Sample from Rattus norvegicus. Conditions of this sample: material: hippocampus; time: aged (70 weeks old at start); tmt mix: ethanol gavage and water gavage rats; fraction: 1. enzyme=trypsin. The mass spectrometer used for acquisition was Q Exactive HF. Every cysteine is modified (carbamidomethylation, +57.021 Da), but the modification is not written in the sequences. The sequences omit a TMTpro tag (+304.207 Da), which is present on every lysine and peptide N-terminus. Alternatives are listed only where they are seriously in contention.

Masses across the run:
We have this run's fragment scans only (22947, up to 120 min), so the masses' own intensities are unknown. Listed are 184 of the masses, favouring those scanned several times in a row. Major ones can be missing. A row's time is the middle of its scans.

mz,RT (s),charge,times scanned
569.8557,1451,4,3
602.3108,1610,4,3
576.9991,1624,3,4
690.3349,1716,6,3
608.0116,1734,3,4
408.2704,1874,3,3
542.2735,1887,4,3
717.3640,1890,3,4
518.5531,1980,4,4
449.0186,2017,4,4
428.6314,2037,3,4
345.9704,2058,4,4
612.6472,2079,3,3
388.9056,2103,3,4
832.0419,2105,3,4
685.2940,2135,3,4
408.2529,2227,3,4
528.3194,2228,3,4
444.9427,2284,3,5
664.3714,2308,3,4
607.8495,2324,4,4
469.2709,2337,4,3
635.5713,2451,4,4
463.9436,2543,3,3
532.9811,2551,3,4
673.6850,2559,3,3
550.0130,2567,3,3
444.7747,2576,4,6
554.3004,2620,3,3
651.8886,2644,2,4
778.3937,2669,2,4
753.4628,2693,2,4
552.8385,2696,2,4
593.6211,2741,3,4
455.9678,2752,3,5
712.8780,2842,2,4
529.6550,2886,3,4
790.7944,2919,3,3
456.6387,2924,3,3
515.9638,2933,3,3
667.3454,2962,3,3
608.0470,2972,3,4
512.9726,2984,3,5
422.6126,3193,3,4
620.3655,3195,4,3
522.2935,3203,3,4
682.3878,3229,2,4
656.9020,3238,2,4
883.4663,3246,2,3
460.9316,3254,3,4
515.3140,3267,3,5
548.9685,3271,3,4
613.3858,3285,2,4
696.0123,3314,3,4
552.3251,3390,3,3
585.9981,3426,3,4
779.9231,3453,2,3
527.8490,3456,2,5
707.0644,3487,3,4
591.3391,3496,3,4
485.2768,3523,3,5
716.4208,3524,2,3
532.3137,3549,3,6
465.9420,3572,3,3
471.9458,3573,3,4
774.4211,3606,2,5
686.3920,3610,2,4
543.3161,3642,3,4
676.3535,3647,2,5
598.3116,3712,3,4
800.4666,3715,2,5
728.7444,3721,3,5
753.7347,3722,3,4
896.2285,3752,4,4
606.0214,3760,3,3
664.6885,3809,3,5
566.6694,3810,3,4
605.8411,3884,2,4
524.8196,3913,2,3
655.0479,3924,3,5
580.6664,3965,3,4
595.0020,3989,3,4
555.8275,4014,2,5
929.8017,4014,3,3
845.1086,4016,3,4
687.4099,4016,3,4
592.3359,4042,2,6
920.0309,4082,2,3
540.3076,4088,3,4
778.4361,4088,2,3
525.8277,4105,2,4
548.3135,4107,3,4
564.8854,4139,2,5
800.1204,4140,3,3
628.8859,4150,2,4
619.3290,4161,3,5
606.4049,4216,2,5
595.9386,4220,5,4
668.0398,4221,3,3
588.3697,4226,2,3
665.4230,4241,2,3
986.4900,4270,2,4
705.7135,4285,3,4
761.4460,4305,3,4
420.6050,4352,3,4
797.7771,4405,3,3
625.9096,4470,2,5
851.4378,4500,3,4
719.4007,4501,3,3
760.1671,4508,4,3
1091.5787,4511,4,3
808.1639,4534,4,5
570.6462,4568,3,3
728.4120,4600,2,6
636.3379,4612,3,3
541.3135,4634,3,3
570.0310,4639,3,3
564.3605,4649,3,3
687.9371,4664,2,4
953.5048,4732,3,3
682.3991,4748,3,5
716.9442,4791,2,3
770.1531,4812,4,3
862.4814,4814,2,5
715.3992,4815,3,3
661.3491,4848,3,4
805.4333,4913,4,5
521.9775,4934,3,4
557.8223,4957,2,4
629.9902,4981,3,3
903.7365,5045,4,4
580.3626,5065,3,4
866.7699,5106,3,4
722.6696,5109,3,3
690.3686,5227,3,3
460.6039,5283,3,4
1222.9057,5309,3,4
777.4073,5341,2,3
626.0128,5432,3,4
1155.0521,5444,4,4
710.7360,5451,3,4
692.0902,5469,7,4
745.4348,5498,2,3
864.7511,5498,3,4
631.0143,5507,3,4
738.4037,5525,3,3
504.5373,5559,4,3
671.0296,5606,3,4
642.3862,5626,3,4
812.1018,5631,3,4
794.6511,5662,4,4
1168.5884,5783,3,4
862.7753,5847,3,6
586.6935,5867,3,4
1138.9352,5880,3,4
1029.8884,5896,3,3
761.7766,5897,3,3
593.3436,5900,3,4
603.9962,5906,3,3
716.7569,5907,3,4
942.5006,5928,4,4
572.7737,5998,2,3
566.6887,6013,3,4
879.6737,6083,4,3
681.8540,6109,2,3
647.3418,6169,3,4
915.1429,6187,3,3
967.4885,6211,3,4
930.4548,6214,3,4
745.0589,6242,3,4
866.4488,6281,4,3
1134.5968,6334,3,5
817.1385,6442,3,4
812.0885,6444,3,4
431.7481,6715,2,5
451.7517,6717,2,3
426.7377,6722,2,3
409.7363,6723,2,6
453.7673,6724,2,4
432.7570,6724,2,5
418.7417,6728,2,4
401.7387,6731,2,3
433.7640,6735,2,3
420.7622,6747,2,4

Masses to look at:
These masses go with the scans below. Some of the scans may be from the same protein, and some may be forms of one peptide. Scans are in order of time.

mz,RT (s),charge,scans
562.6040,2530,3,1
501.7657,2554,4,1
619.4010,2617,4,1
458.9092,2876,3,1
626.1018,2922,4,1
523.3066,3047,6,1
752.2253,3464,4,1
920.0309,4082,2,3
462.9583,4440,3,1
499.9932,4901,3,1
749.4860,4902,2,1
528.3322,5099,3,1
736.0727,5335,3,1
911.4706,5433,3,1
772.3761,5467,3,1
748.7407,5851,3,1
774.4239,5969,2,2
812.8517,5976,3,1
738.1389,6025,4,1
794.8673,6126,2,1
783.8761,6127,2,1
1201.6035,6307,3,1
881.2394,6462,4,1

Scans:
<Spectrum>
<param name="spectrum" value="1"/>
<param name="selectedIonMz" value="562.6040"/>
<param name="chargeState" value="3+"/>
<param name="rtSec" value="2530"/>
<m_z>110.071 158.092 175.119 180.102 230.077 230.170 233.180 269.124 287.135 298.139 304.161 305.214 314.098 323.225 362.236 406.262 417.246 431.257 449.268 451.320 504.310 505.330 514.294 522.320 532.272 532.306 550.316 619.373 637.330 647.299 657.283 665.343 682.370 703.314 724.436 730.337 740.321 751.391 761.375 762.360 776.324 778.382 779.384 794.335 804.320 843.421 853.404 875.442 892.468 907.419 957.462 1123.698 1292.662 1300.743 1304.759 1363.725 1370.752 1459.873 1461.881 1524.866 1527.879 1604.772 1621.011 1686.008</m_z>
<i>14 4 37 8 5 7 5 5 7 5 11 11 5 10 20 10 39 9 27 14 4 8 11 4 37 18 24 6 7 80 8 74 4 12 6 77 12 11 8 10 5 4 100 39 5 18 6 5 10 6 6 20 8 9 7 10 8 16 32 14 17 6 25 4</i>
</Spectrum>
Peaks accounted for: {"175.12": "y1+", "304.16": "y2+", "417.25": "y3+", "532.27": "y4+", "647.30": "y5+", "794.34": "y6+", "907.42": "y7+", "362.24": "b1+", "449.27": "b2+", "550.32": "b3+", "665.34": "b4+", "779.38": "b5+", "892.47": "b6+", "158.09": "y1-NH3+", "287.14": "y2-NH3+", "730.34": "y6-CH4SO+", "776.32": "y6-H2O+", "843.42": "y7-CH4SO+", "957.46": "y8-CH4SO+", "431.26": "b2-H2O+", "532.31": "b3-H2O+", "761.38": "b5-H2O+", "762.36": "b5-NH3+", "875.44": "b6-NH3+", "522.32": "a3+", "751.39": "a5+", "230.08": "DN internal", "305.21": "tag ion"}
Top hit: GSTDNLM[Oxidation]DDIER (prob. 99%)
Source protein: T-complex protein 1 subunit theta (Cct8, D4ACB8)

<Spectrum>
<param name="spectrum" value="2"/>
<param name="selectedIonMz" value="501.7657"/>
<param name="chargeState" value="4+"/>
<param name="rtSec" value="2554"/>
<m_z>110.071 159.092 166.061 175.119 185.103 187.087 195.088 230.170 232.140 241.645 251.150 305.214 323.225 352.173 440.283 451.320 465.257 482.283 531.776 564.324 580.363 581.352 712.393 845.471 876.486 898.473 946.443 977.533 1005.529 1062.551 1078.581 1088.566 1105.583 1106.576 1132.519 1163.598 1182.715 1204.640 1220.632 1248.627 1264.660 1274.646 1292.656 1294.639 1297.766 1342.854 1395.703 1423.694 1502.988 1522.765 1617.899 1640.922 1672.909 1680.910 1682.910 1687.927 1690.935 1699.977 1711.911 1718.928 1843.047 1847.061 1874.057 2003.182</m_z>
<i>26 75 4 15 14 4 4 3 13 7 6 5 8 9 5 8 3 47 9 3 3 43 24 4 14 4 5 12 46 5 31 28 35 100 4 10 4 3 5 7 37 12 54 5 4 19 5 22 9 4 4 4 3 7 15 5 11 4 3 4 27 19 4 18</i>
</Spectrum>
Peaks accounted for: {"175.12": "y1+", "232.14": "y2+", "185.10": "y3++", "482.28": "y4+", "241.65": "y4++", "581.35": "y5+", "712.39": "y6+", "898.47": "y7+", "876.49": "b5+", "1005.53": "b6+", "1106.58": "b7+", "1292.66": "b8+", "1423.69": "b9+", "1522.77": "b10+", "352.17": "y3-NH3+", "465.26": "y4-NH3+", "564.32": "y5-NH3+", "1088.57": "b7-H2O+", "1274.65": "b8-H2O+", "977.53": "a6+", "1078.58": "a7+", "1264.66": "a8+", "1395.70": "a9+", "195.09": "HG internal", "251.15": "IH internal", "110.07": "immonium H", "159.09": "immonium W", "305.21": "tag ion"}
Top hit: RNTAEETWMVIHGR (prob. 99%)
Source protein: Cytochrome b5 type B (Cyb5b, P04166)

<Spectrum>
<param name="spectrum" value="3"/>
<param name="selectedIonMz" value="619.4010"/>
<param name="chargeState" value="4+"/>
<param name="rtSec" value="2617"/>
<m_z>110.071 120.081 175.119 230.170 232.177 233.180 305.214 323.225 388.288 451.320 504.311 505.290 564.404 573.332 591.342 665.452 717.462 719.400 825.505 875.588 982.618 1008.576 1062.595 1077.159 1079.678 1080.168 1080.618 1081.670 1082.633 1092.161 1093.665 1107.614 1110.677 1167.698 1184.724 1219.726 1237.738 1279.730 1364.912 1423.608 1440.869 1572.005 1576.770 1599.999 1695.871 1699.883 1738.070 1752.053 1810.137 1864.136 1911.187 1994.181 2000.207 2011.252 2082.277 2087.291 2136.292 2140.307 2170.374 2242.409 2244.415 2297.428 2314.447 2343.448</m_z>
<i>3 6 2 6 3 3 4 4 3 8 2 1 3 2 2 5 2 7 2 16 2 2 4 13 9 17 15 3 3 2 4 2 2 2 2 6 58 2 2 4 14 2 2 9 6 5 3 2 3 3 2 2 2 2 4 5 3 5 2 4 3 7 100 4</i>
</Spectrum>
Peaks accounted for: {"451.32": "y1+", "564.40": "y2+", "665.45": "y3+", "875.59": "y5+", "1364.91": "y7+", "1738.07": "y11+", "982.62": "b4+", "1110.68": "b5+", "1167.70": "b6+", "1600.00": "b7+", "1810.14": "b9+", "1911.19": "b10+", "1572.01": "a7+", "305.21": "tag ion"}
Top hit: KSSAQGKPLTLK (prob. 90%)
Source protein: Ran GTPase-activating protein 1 (Rangap1, A0A0G2K5R3)

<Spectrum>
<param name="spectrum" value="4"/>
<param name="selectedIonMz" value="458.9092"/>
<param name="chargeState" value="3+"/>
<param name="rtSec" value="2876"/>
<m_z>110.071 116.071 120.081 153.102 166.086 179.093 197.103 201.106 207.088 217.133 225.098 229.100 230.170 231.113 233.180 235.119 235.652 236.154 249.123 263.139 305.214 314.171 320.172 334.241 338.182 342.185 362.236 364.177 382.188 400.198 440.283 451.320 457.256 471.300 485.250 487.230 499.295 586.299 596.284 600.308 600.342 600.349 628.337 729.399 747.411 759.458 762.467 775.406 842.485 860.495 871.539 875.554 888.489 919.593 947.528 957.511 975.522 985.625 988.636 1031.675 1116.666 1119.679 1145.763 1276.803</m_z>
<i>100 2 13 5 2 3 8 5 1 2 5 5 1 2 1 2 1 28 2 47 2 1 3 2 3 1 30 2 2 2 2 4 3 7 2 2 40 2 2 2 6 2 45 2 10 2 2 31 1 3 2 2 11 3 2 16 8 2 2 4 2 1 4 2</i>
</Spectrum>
Peaks accounted for: {"166.09": "y1+", "263.14": "y2+", "400.20": "y3+", "487.23": "y4+", "600.31": "y5+", "362.24": "b1+", "499.30": "b2+", "628.34": "b3+", "775.41": "b4+", "888.49": "b5+", "975.52": "b6+", "382.19": "y3-H2O+", "957.51": "b6-H2O+", "334.24": "a1+", "471.30": "a2+", "600.34": "a3+", "747.41": "a4+", "860.50": "a5+", "947.53": "a6+", "197.10": "SH-CO internal", "207.09": "SH-H2O internal", "225.10": "SH internal", "235.12": "HP internal", "320.17": "LSH-H2O internal", "338.18": "LSH internal", "485.25": "FLSH internal", "110.07": "immonium H", "120.08": "immonium F", "305.21": "tag ion"}
Top hit: GHEFLSHPF (prob. 99%)
Source protein: Prolow-density lipoprotein receptor-related protein 1 (Lrp1, G3V928)

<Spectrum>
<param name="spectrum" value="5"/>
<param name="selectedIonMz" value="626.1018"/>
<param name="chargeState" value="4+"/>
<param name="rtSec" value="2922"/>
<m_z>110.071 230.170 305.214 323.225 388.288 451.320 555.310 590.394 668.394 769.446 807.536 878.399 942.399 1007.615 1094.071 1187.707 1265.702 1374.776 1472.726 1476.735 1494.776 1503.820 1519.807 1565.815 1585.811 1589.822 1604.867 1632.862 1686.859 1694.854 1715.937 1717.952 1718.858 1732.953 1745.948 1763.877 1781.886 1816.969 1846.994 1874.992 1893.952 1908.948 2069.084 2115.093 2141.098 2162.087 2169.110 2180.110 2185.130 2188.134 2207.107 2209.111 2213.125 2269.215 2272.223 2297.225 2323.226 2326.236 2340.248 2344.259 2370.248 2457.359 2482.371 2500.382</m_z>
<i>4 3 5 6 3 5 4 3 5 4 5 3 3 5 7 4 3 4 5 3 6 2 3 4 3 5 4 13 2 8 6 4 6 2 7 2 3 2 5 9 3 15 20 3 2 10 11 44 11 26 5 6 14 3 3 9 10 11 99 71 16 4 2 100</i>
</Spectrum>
Peaks accounted for: {"451.32": "y1+", "807.54": "y4+", "1007.62": "y6+", "1265.70": "y8+", "1732.95": "y12+", "555.31": "b2+", "668.39": "b3+", "769.45": "b4+", "1494.78": "b10+", "1565.82": "b11+", "1694.85": "b12+", "1781.89": "b13+", "590.39": "y2-NH3+", "1519.81": "y10-NH3+", "1715.94": "y12-NH3+", "1816.97": "y13-NH3+", "1763.88": "b13-H2O+", "305.21": "tag ion"}
Top hit: SYLTPVRDEEAESLRK (prob. 90%)
Source protein: Protein phosphatase 1 regulatory subunit (Ppp1r12b, A6ICC9)

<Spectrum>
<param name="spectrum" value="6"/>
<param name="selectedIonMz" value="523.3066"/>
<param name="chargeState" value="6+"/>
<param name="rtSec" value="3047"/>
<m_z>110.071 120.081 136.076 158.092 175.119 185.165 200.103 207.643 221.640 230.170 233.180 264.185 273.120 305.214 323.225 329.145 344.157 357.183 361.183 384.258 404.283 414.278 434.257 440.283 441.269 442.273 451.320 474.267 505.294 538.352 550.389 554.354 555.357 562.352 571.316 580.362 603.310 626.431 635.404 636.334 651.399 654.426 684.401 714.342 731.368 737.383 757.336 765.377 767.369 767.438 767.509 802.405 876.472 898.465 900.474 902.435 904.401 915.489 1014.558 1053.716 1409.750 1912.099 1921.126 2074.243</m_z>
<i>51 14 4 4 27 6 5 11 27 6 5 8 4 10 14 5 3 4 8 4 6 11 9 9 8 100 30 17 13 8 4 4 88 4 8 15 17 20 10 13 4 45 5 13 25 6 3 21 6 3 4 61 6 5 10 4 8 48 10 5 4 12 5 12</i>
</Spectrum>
Peaks accounted for: no assignments
Top hit: unknown

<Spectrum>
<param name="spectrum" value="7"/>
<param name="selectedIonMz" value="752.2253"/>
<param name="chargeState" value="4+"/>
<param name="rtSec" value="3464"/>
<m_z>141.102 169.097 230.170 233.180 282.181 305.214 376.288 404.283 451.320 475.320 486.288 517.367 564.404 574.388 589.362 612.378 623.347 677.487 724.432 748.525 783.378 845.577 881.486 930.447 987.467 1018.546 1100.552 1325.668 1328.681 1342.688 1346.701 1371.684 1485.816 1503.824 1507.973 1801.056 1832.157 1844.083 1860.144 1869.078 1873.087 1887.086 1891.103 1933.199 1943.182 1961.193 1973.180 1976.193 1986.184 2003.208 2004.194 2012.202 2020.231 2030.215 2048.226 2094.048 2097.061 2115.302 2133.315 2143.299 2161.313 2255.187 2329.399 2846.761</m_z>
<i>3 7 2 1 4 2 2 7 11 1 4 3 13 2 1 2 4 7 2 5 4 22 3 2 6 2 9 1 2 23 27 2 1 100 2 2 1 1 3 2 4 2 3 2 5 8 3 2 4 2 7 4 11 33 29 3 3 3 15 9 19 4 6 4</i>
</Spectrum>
Peaks accounted for: {"451.32": "y1+", "564.40": "y2+", "677.49": "y3+", "748.53": "y4+", "845.58": "y5+", "404.28": "b1+", "475.32": "b2+", "612.38": "b3+", "1507.97": "b8+", "1860.14": "b12+", "1961.19": "b13+", "2048.23": "b14+", "2161.31": "b15+", "2329.40": "b17+", "1943.18": "b13-H2O+", "2030.22": "b14-H2O+", "2143.30": "b15-H2O+", "376.29": "a1+", "1832.16": "a12+", "1933.20": "a13+", "2020.23": "a14+", "2133.32": "a15+", "282.18": "IPA internal", "305.21": "tag ion"}
Top hit: VAHPIRPKPPSATSIPAILK (prob. 99%)
Source protein: Pre-mRNA-processing factor 19 (Prpf19, Q9JMJ4)

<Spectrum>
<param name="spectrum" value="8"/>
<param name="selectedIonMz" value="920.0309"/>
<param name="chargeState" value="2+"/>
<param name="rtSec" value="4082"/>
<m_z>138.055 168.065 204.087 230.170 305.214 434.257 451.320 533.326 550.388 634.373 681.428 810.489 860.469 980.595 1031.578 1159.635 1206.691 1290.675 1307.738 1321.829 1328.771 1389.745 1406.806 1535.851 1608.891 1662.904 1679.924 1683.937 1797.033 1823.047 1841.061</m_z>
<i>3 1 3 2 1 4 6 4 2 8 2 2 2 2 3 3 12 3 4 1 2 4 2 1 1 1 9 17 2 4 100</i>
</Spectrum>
Peaks accounted for: {"451.32": "y1+", "550.39": "y2+", "681.43": "y3+", "434.26": "b1+", "533.33": "b2+", "634.37": "b3+", "860.47": "b5+", "305.21": "tag ion"}
Top hit: EVTPEGLQMVK (prob. 90%)
Source protein: Bifunctional phosphoribosylaminoimidazole carboxylase/phosphoribosylaminoimidazole succinocarboxamide synthetase (Paics, P51583)

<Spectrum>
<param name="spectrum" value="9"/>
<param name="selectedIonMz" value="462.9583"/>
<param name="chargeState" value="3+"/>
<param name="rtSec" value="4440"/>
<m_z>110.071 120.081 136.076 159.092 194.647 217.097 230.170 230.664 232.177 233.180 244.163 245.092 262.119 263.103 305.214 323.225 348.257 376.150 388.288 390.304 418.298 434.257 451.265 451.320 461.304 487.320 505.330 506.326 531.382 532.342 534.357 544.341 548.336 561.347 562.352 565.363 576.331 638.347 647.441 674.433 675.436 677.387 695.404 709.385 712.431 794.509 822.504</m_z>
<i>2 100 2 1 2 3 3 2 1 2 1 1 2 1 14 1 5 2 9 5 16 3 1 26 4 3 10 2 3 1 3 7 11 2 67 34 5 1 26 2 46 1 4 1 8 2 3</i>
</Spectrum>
Peaks accounted for: {"451.32": "y1+", "565.36": "y2+", "712.43": "y3+", "418.30": "b1+", "505.33": "b2+", "562.35": "b3+", "675.44": "b4+", "822.50": "b5+", "548.34": "y2-NH3+", "695.40": "y3-NH3+", "487.32": "b2-H2O+", "544.34": "b3-H2O+", "390.30": "a1+", "534.36": "a3+", "647.44": "a4+", "794.51": "a5+", "262.12": "FN internal", "120.08": "immonium F", "305.21": "tag ion"}
Top hit: LSGLFNK (prob. 90%)
Source protein: Protein phosphatase 1 regulatory subunit (Ppp1r12b, A6ICC9)

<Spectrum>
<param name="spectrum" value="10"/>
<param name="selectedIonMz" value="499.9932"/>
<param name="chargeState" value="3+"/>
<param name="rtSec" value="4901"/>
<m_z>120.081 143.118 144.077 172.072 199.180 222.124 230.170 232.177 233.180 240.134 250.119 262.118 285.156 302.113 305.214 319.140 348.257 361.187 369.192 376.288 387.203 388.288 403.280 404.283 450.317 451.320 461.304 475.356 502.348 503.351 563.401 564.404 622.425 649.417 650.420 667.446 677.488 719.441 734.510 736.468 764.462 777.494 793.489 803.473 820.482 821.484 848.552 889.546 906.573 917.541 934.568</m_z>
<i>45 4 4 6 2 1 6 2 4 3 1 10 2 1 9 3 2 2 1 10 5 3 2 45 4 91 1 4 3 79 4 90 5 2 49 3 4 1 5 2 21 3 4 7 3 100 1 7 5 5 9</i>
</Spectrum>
Peaks accounted for: {"451.32": "y1+", "564.40": "y2+", "677.49": "y3+", "734.51": "y4+", "848.55": "y5+", "404.28": "b1+", "503.35": "b2+", "650.42": "b3+", "764.46": "b4+", "821.48": "b5+", "934.57": "b6+", "803.47": "b5-H2O+", "917.54": "b6-NH3+", "376.29": "a1+", "475.36": "a2+", "622.43": "a3+", "736.47": "a4+", "793.49": "a5+", "906.57": "a6+", "144.08": "NG-CO internal", "172.07": "NG internal", "262.12": "FN internal", "285.16": "NGL internal", "319.14": "FNG internal", "361.19": "VFN internal", "120.08": "immonium F", "305.21": "tag ion"}
Top hit: VVFNGLLK (prob. 99%)
Source protein: Protein kinase C epsilon type (Prkce, P09216)

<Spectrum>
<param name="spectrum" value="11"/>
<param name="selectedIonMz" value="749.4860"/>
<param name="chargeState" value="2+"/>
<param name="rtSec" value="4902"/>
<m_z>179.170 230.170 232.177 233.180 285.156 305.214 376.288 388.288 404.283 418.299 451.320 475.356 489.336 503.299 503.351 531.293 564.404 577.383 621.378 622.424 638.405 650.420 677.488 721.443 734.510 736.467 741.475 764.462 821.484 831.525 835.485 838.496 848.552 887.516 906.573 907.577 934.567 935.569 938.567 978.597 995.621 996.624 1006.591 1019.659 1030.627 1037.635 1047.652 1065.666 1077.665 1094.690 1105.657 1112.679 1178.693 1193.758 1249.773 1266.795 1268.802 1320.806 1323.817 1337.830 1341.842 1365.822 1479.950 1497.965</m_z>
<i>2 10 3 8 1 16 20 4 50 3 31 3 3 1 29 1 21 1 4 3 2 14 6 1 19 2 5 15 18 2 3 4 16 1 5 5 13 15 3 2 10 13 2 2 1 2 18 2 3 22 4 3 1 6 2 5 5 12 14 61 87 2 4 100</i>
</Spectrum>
Same neutral mass as scan 10, at another charge and at about the same time. Shared peaks include that scan's b4+, b5+, b6+, y1+, y2+, y3+, y4+ and y5+.
Peaks accounted for: {"451.32": "y1+", "564.40": "y2+", "677.49": "y3+", "734.51": "y4+", "848.55": "y5+", "995.62": "y6+", "1094.69": "y7+", "404.28": "b1+", "503.35": "b2+", "650.42": "b3+", "764.46": "b4+", "821.48": "b5+", "934.57": "b6+", "1047.65": "b7+", "831.53": "y5-NH3+", "978.60": "y6-NH3+", "1077.67": "y7-NH3+", "1030.63": "b7-NH3+", "376.29": "a1+", "475.36": "a2+", "622.42": "a3+", "736.47": "a4+", "906.57": "a6+", "1019.66": "a7+", "1497.97": "precursor+", "285.16": "NGL internal", "305.21": "tag ion", "907.58": "a6+ isotope"}
Top hit: VVFNGLLK (prob. 99%)
Source protein: Protein kinase C epsilon type (Prkce, P09216)

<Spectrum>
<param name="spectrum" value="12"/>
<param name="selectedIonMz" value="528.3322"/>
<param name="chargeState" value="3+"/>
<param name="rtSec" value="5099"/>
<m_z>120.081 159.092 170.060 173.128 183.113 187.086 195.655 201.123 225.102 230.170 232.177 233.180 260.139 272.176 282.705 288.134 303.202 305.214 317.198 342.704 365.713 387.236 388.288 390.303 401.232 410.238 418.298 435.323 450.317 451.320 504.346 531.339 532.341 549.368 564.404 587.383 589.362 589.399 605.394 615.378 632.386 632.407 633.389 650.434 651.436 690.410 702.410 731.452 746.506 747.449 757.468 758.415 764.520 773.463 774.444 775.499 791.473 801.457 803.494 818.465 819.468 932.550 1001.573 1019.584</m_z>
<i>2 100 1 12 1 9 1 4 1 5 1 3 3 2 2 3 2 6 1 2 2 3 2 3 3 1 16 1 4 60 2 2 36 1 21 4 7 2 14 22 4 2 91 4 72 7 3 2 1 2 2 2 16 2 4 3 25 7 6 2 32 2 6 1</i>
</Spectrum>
Peaks accounted for: {"451.32": "y1+", "564.40": "y2+", "282.71": "y2++", "651.44": "y3+", "764.52": "y4+", "418.30": "b1+", "532.34": "b2+", "633.39": "b3+", "819.47": "b4+", "932.55": "b5+", "1019.58": "b6+", "746.51": "y4-H2O+", "615.38": "b3-H2O+", "801.46": "b4-H2O+", "1001.57": "b6-H2O+", "390.30": "a1+", "504.35": "a2+", "605.39": "a3+", "791.47": "a4+", "173.13": "IS-CO internal", "183.11": "IS-H2O internal", "201.12": "IS internal", "260.14": "TW-CO internal", "288.13": "TW internal", "159.09": "immonium W", "305.21": "tag ion"}
Top hit: LNTWISLK (prob. 99%)
Source protein: Bifunctional phosphoribosylaminoimidazole carboxylase/phosphoribosylaminoimidazole succinocarboxamide synthetase (Paics, P51583)

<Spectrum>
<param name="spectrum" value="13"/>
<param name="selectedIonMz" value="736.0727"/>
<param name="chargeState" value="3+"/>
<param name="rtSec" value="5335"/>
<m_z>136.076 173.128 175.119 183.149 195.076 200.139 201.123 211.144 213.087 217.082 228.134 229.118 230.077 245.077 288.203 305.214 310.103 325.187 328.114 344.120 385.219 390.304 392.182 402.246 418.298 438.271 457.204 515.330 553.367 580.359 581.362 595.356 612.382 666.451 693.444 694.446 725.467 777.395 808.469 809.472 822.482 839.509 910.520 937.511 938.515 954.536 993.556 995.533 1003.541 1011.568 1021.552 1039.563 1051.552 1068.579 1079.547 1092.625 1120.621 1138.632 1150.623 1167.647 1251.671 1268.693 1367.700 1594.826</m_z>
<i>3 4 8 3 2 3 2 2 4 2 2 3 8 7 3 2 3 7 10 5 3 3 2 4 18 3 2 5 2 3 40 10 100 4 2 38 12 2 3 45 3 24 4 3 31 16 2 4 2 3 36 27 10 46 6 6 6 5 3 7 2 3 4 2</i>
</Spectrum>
Peaks accounted for: {"175.12": "y1+", "288.20": "y2+", "402.25": "y3+", "515.33": "y4+", "612.38": "y5+", "725.47": "y6+", "839.51": "y7+", "954.54": "y8+", "1068.58": "y9+", "1167.65": "y10+", "1268.69": "y11+", "418.30": "b1+", "581.36": "b2+", "694.45": "b3+", "809.47": "b4+", "938.52": "b5+", "1039.56": "b6+", "1138.63": "b7+", "1367.70": "b9+", "1594.83": "b11+", "385.22": "y3-NH3+", "595.36": "y5-NH3+", "822.48": "y7-NH3+", "937.51": "y8-NH3+", "1051.55": "y9-NH3+", "1150.62": "y10-NH3+", "1251.67": "y11-NH3+", "1021.55": "b6-H2O+", "1120.62": "b7-H2O+", "390.30": "a1+", "553.37": "a2+", "666.45": "a3+", "910.52": "a5+", "1011.57": "a6+", "173.13": "TV-CO internal", "183.15": "IP-CO internal", "200.14": "NI-CO internal", "201.12": "TV internal", "211.14": "IP internal", "217.08": "DE-CO internal", "228.13": "NI internal", "229.12": "ID internal", "230.08": "ND internal", "245.08": "DE internal", "325.19": "NIP internal", "344.12": "NDN internal", "392.18": "YID internal", "438.27": "NIPL internal", "457.20": "NDNI internal", "136.08": "immonium Y", "305.21": "tag ion"}
Top hit: LYIDETVNDNIPLNLR (prob. 99%)
Source protein: Fibrinogen beta chain (Fgb, P14480)

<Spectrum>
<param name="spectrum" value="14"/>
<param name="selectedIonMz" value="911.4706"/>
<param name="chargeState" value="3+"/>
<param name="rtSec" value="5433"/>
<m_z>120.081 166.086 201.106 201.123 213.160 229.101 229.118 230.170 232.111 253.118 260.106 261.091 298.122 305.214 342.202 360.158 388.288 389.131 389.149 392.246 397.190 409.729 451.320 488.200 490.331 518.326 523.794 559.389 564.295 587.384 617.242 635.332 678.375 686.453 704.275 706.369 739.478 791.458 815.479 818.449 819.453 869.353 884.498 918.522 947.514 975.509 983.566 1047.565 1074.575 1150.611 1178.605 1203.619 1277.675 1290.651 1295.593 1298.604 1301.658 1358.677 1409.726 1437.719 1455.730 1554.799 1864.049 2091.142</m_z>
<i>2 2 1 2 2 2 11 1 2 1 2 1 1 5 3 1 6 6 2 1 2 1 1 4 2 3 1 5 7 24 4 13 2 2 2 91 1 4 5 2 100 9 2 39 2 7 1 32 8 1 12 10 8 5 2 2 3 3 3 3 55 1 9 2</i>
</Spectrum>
Peaks accounted for: {"166.09": "y1+", "253.12": "y2+", "869.35": "y7+", "1301.66": "y8+", "1358.68": "y9+", "1455.73": "y10+", "1554.80": "y11+", "392.25": "b1+", "564.30": "b3+", "635.33": "b4+", "706.37": "b5+", "819.45": "b6+", "918.52": "b7+", "1047.57": "b8+", "1178.61": "b9+", "1277.68": "b10+", "1864.05": "b13+", "1437.72": "y10-H2O+", "678.38": "a5+", "791.46": "a6+", "1150.61": "a9+", "201.11": "PM-CO internal", "201.12": "VE-CO internal", "213.16": "IV internal", "229.10": "PM internal", "229.12": "VE internal", "232.11": "CV-CO internal", "260.11": "CV internal", "261.09": "EM internal", "342.20": "IVE internal", "360.16": "VEM internal", "389.13": "PMC internal", "389.15": "CVE internal", "488.20": "PMCV internal", "490.33": "GK internal", "587.38": "PGK internal", "617.24": "PMCVE internal", "686.45": "VPGK internal", "704.28": "PMCVES internal", "815.48": "PGKPM internal", "975.51": "PGKPMC internal", "120.08": "immonium F", "305.21": "tag ion"}
Top hit: SGDAAIVEMVPGKPMCVESF (prob. 99%)
Source protein: Elongation factor 1-alpha 2 (Eef1a2, P62632)

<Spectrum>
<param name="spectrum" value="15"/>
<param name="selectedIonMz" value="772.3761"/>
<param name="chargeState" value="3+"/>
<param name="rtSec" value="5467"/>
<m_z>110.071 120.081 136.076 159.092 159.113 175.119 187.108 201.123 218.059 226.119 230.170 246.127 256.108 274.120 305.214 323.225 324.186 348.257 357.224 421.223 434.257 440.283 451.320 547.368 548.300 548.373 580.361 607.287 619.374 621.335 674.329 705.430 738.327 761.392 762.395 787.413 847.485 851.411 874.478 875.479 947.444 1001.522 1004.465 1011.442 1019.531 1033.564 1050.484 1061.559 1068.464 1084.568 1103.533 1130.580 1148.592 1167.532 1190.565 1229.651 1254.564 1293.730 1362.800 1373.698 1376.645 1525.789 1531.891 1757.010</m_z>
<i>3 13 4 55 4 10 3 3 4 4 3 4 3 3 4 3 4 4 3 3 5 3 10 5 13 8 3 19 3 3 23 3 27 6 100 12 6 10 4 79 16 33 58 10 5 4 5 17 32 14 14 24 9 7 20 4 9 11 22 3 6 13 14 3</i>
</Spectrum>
Peaks accounted for: {"175.12": "y1+", "421.22": "y3+", "607.29": "y5+", "738.33": "y6+", "851.41": "y7+", "1011.44": "y8+", "1068.46": "y9+", "1167.53": "y10+", "1254.56": "y11+", "434.26": "b1+", "548.30": "b2+", "762.40": "b4+", "875.48": "b5+", "1061.56": "b6+", "1148.59": "b7+", "357.22": "y3-CH4SO+", "674.33": "y6-CH4SO+", "787.41": "y7-CH4SO+", "947.44": "y8-CH4SO+", "1004.47": "y9-CH4SO+", "1103.53": "y10-CH4SO+", "1190.57": "y11-CH4SO+", "1376.65": "y12-CH4SO+", "1130.58": "b7-H2O+", "1229.65": "b8-H2O+", "619.37": "a3+", "847.49": "a5+", "1033.56": "a6+", "159.11": "SV-CO internal", "187.11": "SV internal", "218.06": "GC internal", "256.11": "WS-H2O internal", "274.12": "WS internal", "159.09": "immonium W", "305.21": "tag ion"}
Top hit: ENVDIWSVGCIMGEM[Oxidation]VR (prob. 99%)
Source protein: Mitogen-activated protein kinase 10 (Mapk10, P49187)

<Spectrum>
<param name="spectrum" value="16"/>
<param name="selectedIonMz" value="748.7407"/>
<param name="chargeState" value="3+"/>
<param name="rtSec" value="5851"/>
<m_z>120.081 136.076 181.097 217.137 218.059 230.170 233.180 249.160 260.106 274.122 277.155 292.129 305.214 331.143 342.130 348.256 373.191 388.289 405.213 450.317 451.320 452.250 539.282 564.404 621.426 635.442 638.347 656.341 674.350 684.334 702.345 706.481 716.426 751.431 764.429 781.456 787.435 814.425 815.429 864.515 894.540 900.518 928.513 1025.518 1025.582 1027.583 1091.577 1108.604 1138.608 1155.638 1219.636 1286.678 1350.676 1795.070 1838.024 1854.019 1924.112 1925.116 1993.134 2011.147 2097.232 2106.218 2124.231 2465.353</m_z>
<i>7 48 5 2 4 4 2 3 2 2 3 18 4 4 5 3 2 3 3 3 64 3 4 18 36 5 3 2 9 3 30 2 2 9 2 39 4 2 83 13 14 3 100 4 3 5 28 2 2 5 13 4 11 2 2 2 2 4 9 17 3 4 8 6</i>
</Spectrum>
Peaks accounted for: {"451.32": "y1+", "564.40": "y2+", "621.43": "y3+", "781.46": "y4+", "894.54": "y5+", "1025.58": "y6+", "452.25": "b1+", "539.28": "b2+", "702.35": "b3+", "815.43": "b4+", "928.51": "b5+", "1091.58": "b6+", "1219.64": "b7+", "1350.68": "b8+", "764.43": "y4-NH3+", "638.35": "b3-CH4SO+", "684.33": "b3-H2O+", "751.43": "b4-CH4SO+", "864.52": "b5-CH4SO+", "1027.58": "b6-CH4SO+", "1155.64": "b7-CH4SO+", "1286.68": "b8-CH4SO+", "674.35": "a3+", "787.44": "a4+", "900.52": "a5+", "218.06": "CG internal", "249.16": "YL-CO internal", "260.11": "QM internal", "274.12": "LC internal", "277.16": "YL internal", "292.13": "YQ internal", "331.14": "LCG internal", "373.19": "QML internal", "405.21": "LYQ internal", "136.08": "immonium Y", "305.21": "tag ion"}
Top hit: M[Oxidation]SYLLYQMLCGIK (prob. 99%)
Source protein: Mitogen-activated protein kinase 10 (Mapk10, P49187) (or a close relative)

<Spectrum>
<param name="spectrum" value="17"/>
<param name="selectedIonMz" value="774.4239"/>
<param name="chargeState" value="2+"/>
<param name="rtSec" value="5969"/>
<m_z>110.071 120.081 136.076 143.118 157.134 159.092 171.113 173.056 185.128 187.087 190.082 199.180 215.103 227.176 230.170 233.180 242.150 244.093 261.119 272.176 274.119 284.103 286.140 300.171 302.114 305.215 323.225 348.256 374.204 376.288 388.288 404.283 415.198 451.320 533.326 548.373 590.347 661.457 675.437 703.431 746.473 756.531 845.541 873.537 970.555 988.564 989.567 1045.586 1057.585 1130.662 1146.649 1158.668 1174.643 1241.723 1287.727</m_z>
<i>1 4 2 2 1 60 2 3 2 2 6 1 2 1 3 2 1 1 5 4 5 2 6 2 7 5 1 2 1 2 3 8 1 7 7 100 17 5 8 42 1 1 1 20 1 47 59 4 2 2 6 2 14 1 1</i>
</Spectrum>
Peaks accounted for: {"190.08": "y2+", "261.12": "y3+", "374.20": "y4+", "404.28": "b1+", "533.33": "b2+", "590.35": "b3+", "703.43": "b4+", "873.54": "b6+", "988.56": "b7+", "1174.64": "b8+", "1287.73": "b9+", "173.06": "y2-NH3+", "244.09": "y3-NH3+", "970.56": "b7-H2O+", "376.29": "a1+", "675.44": "a4+", "845.54": "a6+", "1146.65": "a8+", "143.12": "GI-CO internal", "157.13": "IA-CO internal", "171.11": "GI internal", "185.13": "IA internal", "215.10": "VD internal", "242.15": "GIA internal", "272.18": "WI-CO internal", "274.12": "DW-CO internal", "286.14": "AVD internal", "300.17": "WI internal", "302.11": "DW internal", "415.20": "DWI internal", "159.09": "immonium W", "305.22": "tag ion"}
Top hit: VEGIAVDWIAGN (prob. 99%)
Source protein: Prolow-density lipoprotein receptor-related protein 1 (Lrp1, G3V928)

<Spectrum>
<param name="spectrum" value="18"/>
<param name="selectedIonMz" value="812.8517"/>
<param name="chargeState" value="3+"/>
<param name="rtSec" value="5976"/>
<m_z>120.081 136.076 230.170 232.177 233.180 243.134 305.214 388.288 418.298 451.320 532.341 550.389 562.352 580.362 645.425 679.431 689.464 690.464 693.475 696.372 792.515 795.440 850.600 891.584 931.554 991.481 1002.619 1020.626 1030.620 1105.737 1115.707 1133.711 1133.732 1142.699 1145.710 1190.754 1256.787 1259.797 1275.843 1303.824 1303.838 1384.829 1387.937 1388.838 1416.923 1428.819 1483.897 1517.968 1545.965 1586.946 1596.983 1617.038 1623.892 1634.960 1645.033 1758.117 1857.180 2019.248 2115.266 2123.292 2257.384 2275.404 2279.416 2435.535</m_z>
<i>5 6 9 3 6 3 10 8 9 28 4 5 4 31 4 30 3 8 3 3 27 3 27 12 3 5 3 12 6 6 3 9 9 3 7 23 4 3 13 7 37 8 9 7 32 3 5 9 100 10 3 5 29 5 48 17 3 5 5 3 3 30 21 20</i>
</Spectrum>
Peaks accounted for: {"451.32": "y1+", "580.36": "y2+", "679.43": "y3+", "792.52": "y4+", "891.58": "y5+", "1020.63": "y6+", "1133.71": "y7+", "1303.82": "y9+", "1586.95": "y11+", "2019.25": "y12+", "418.30": "b1+", "850.60": "b2+", "1133.73": "b4+", "1190.75": "b5+", "1303.84": "b6+", "1416.92": "b7+", "1545.97": "b8+", "1645.03": "b9+", "1758.12": "b10+", "1857.18": "b11+", "562.35": "y2-H2O+", "1002.62": "y6-H2O+", "1105.74": "a4+", "1275.84": "a6+", "1517.97": "a8+", "1617.04": "a9+", "243.13": "LE internal", "696.37": "PWGLLE internal", "305.21": "tag ion"}
Top hit: LKPWGLLEVLVEK (prob. 99%)
Source protein: SRSF protein kinase 1 (Srpk1, A0A9K3Y6Q8)

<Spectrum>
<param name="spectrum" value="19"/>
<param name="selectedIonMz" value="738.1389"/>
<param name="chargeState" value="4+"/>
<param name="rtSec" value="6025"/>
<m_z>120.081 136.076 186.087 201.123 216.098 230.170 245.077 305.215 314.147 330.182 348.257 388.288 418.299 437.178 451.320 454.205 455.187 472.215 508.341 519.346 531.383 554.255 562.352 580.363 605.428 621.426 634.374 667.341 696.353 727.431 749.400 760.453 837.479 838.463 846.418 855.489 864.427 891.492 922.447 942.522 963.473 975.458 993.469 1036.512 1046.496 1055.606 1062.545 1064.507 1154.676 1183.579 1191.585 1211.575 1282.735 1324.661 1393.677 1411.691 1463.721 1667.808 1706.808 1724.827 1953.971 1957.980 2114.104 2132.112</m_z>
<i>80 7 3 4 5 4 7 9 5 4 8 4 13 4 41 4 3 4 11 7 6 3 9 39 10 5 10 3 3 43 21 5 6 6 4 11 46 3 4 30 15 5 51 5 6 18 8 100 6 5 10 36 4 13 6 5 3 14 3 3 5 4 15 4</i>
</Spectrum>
Peaks accounted for: {"451.32": "y1+", "580.36": "y2+", "727.43": "y3+", "855.49": "y4+", "942.52": "y5+", "1055.61": "y6+", "1154.68": "y7+", "1282.74": "y9+", "418.30": "b1+", "519.35": "b2+", "634.37": "b3+", "749.40": "b4+", "864.43": "b5+", "993.47": "b6+", "1064.51": "b7+", "1211.58": "b8+", "1324.66": "b9+", "1411.69": "b10+", "1667.81": "b13+", "1724.83": "b14+", "562.35": "y2-H2O+", "837.48": "y4-H2O+", "838.46": "y4-NH3+", "846.42": "b5-H2O+", "975.46": "b6-H2O+", "1046.50": "b7-H2O+", "1393.68": "b10-H2O+", "1706.81": "b14-H2O+", "1036.51": "a7+", "1183.58": "a8+", "186.09": "AN internal", "201.12": "LS internal", "216.10": "SQ internal", "245.08": "DE internal", "314.15": "ANAG internal", "120.08": "immonium F", "305.22": "tag ion"}
Top hit: LTDDDEAFLSANAGAVLSQFEK (prob. 99%)
Source protein: Protein LZIC (Lzic, Q5PQN7)

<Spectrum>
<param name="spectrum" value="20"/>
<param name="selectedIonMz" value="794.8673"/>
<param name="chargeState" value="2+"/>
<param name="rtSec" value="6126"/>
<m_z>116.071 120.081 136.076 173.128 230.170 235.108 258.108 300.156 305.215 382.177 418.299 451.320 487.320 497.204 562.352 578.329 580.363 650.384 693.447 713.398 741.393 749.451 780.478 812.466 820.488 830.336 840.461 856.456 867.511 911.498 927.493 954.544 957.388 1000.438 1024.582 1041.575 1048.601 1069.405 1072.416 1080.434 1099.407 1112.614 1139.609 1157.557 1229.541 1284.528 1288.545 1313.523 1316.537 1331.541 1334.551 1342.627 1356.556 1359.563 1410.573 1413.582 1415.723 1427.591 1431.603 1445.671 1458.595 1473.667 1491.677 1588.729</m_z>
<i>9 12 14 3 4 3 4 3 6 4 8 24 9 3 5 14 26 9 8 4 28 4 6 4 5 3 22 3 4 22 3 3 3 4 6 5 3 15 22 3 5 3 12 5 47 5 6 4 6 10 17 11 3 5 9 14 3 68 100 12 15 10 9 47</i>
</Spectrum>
Peaks accounted for: {"116.07": "y1+", "497.20": "y4+", "830.34": "y7+", "1080.43": "y9+", "1229.54": "b8+", "1342.63": "b9+", "1473.67": "b10+", "578.33": "b3-H2O+", "741.39": "b4-H2O+", "1445.67": "a10+", "1588.73": "precursor+", "120.08": "immonium F", "136.08": "immonium Y", "305.22": "tag ion"}
Top hit: GFSYFGEDLMP plus a sodium ion in place of a proton (+21.982 Da), site not determined (prob. 90%)
Source protein: Protein kinase C epsilon type (Prkce, P09216)

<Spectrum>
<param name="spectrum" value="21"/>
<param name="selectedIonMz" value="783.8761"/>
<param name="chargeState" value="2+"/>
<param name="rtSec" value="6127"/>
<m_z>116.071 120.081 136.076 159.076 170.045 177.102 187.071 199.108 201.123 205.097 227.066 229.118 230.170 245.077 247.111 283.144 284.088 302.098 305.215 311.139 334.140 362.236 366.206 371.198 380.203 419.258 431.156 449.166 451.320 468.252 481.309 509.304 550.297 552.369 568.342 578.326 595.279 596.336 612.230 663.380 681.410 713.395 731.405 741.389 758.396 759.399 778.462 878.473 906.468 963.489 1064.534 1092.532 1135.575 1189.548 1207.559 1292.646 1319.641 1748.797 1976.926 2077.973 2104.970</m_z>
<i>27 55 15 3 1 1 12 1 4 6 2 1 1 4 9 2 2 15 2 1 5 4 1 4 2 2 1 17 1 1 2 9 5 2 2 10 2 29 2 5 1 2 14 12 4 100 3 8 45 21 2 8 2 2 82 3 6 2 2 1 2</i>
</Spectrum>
Peaks accounted for: {"116.07": "y1+", "247.11": "y2+", "362.24": "b1+", "509.30": "b2+", "596.34": "b3+", "759.40": "b4+", "906.47": "b5+", "963.49": "b6+", "1092.53": "b7+", "1207.56": "b8+", "578.33": "b3-H2O+", "741.39": "b4-H2O+", "1189.55": "b8-H2O+", "481.31": "a2+", "568.34": "a3+", "731.41": "a4+", "878.47": "a5+", "1064.53": "a7+", "159.08": "GE-CO internal", "177.10": "FG-CO internal", "187.07": "GE internal", "201.12": "DL-CO internal", "205.10": "FG internal", "227.07": "ED-H2O internal", "229.12": "DL internal", "245.08": "ED internal", "283.14": "YF-CO internal", "284.09": "GED-H2O internal", "302.10": "GED internal", "311.14": "YF internal", "334.14": "FGE internal", "449.17": "FGED internal", "120.08": "immonium F", "136.08": "immonium Y", "305.22": "tag ion"}
Top hit: GFSYFGEDLMP (prob. 99%)
Source protein: Protein kinase C epsilon type (Prkce, P09216)

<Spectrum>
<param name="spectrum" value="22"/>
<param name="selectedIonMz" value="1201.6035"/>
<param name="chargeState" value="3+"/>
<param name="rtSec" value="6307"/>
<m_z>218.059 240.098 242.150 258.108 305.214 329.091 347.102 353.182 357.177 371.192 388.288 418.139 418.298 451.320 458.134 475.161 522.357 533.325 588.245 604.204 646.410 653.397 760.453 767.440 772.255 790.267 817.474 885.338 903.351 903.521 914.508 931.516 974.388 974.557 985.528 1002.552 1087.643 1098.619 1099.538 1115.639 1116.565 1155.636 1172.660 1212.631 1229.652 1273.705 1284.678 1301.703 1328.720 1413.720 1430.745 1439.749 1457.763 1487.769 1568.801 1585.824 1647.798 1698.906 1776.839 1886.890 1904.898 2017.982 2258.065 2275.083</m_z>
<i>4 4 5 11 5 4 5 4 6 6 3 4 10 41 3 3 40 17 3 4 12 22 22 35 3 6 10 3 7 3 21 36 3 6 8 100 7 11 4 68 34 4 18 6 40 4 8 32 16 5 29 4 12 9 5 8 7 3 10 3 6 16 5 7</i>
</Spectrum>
Peaks accounted for: {"451.32": "y1+", "522.36": "y2+", "653.40": "y3+", "767.44": "y4+", "914.51": "y5+", "1116.57": "y7+", "1229.65": "y8+", "1328.72": "y9+", "1457.76": "y10+", "1585.82": "y11+", "1698.91": "y12+", "418.30": "b1+", "533.33": "b2+", "646.41": "b3+", "760.45": "b4+", "817.47": "b5+", "931.52": "b6+", "1002.55": "b7+", "1115.64": "b8+", "1172.66": "b9+", "1301.70": "b10+", "1430.75": "b11+", "1487.77": "b12+", "1647.80": "b13+", "1776.84": "b14+", "1904.90": "b15+", "2017.98": "b16+", "2275.08": "b18+", "1099.54": "y7-NH3+", "1212.63": "y8-NH3+", "1439.75": "y10-H2O+", "1568.80": "y11-NH3+", "985.53": "b7-NH3+", "1098.62": "b8-NH3+", "1155.64": "b9-NH3+", "1284.68": "b10-NH3+", "1413.72": "b11-NH3+", "1886.89": "b15-H2O+", "2258.07": "b18-NH3+", "903.52": "a6+", "974.56": "a7+", "1087.64": "a8+", "1273.71": "a10+", "218.06": "GC internal", "240.10": "EQ-H2O internal", "242.15": "QL internal", "258.11": "EQ internal", "329.09": "EGC-H2O internal", "347.10": "EGC internal", "353.18": "EQL-H2O internal", "357.18": "QEV internal", "371.19": "EQL internal", "418.14": "CEQ internal", "475.16": "GCEQ internal", "305.21": "tag ion"}
Top hit: LDLNGNALGEEGCEQLQEVLDSFNMAK (prob. 99%)
Source protein: Ran GTPase-activating protein 1 (Rangap1, A0A0G2K5R3)

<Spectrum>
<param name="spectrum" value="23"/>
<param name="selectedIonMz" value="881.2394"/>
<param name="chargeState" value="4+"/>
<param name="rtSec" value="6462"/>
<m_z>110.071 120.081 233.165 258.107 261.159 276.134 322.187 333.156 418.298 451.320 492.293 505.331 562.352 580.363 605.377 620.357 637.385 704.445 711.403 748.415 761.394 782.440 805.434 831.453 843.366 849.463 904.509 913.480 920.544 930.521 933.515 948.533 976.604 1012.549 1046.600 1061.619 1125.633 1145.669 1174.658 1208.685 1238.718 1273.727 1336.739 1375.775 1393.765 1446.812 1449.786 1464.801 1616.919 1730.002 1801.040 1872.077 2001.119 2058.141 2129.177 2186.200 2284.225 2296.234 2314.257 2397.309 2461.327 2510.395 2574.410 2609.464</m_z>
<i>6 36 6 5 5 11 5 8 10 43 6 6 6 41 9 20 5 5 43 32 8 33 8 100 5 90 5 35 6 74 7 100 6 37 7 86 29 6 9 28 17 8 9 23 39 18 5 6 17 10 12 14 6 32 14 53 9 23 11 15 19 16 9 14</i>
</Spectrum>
Peaks accounted for: {"451.32": "y1+", "580.36": "y2+", "711.40": "y3+", "782.44": "y4+", "913.48": "y5+", "1012.55": "y6+", "1125.63": "y7+", "1238.72": "y8+", "1375.78": "y9+", "1446.81": "y10+", "1616.92": "y12+", "1730.00": "y13+", "1801.04": "y14+", "1872.08": "y15+", "2001.12": "y16+", "2058.14": "y17+", "2129.18": "y18+", "2186.20": "y19+", "2314.26": "y20+", "2461.33": "y21+", "2574.41": "y22+", "418.30": "b1+", "505.33": "b2+", "620.36": "b3+", "748.42": "b4+", "849.46": "b5+", "948.53": "b6+", "1061.62": "b7+", "1208.69": "b8+", "1336.74": "b9+", "1393.77": "b10+", "1464.80": "b11+", "2284.23": "b20+", "2397.31": "b21+", "2510.40": "b22+", "2609.46": "b23+", "562.35": "y2-H2O+", "2296.23": "y20-H2O+", "831.45": "b5-H2O+", "930.52": "b6-H2O+", "1174.66": "precursor+++", "233.17": "LF-CO internal", "258.11": "AGE internal", "261.16": "LF internal", "276.13": "FQ internal", "322.19": "IAH internal", "333.16": "FQG internal", "110.07": "immonium H", "120.08": "immonium F"}
Top hit: LSDQTVLFQGAGEAALGIAHLIVMAMEK (prob. 99%)
Source protein: NADP-dependent malic enzyme (Me1, P13697)

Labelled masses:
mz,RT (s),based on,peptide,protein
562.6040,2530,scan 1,GSTDNLM[Oxidation]DDIER,Cct8
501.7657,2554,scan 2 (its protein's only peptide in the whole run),RNTAEETWMVIHGR,Cyb5b (rests on one peptide)
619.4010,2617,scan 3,KSSAQGKPLTLK,Rangap1
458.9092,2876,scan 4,GHEFLSHPF,Lrp1
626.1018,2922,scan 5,SYLTPVRDEEAESLRK,Ppp1r12b
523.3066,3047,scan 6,unknown,-
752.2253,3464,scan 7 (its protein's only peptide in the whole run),VAHPIRPKPPSATSIPAILK,Prpf19 (rests on one peptide)
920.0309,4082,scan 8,EVTPEGLQMVK,Paics
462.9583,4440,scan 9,LSGLFNK,Ppp1r12b
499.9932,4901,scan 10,VVFNGLLK,Prkce
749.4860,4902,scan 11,VVFNGLLK,Prkce
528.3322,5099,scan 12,LNTWISLK,Paics
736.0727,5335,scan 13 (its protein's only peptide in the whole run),LYIDETVNDNIPLNLR,Fgb (rests on one peptide)
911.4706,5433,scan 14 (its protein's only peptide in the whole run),SGDAAIVEMVPGKPMCVESF,Eef1a2 (rests on one peptide)
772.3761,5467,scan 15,ENVDIWSVGCIMGEM[Oxidation]VR,Mapk10
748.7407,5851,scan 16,M[Oxidation]SYLLYQMLCGIK,Mapk10 (or a close relative)
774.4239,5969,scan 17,VEGIAVDWIAGN,Lrp1
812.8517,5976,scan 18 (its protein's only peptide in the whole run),LKPWGLLEVLVEK,Srpk1 (rests on one peptide)
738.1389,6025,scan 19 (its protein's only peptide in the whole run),LTDDDEAFLSANAGAVLSQFEK,Lzic (rests on one peptide)
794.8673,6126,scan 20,"GFSYFGEDLMP and a sodium ion in place of a proton (+21.982 Da), position not fixed by the fragments",Prkce
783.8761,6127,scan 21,GFSYFGEDLMP,Prkce
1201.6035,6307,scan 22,LDLNGNALGEEGCEQLQEVLDSFNMAK,Rangap1
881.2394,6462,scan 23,LSDQTVLFQGAGEAALGIAHLIVMAMEK,Me1

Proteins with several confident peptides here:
- Scans 3 and 22: 2 peptides of Ran GTPase-activating protein 1 (Rangap1, A0A0G2K5R3). These scans cover residues 220-231 and 374-400 of its 634 residues.
- Scans 4 and 17: 2 peptides of Prolow-density lipoprotein receptor-related protein 1 (Lrp1, G3V928). These scans cover residues 1475-1483 and 1968-1979 of its 4545 residues.
- Scans 5 and 9: 2 peptides of Protein phosphatase 1 regulatory subunit (Ppp1r12b, A6ICC9). These scans cover residues 419-425 and 616-631 of its 993 residues.
- Scans 8 and 12: 2 peptides of Bifunctional phosphoribosylaminoimidazole carboxylase/phosphoribosylaminoimidazole succinocarboxamide synthetase (Paics, P51583). These scans cover residues 236-246 and 407-414 of its 425 residues.
- Scans 10, 11, 20 and 21: 2 peptides of Protein kinase C epsilon type (Prkce, P09216). These scans cover residues 2-9 and 727-737 of its 737 residues.
- Scans 15 and 16: 2 peptides of Mitogen-activated protein kinase 10 (Mapk10, P49187). These scans cover residues 166-178 and 242-258 of its 464 residues. 1 of the peptides could also come from a close relative.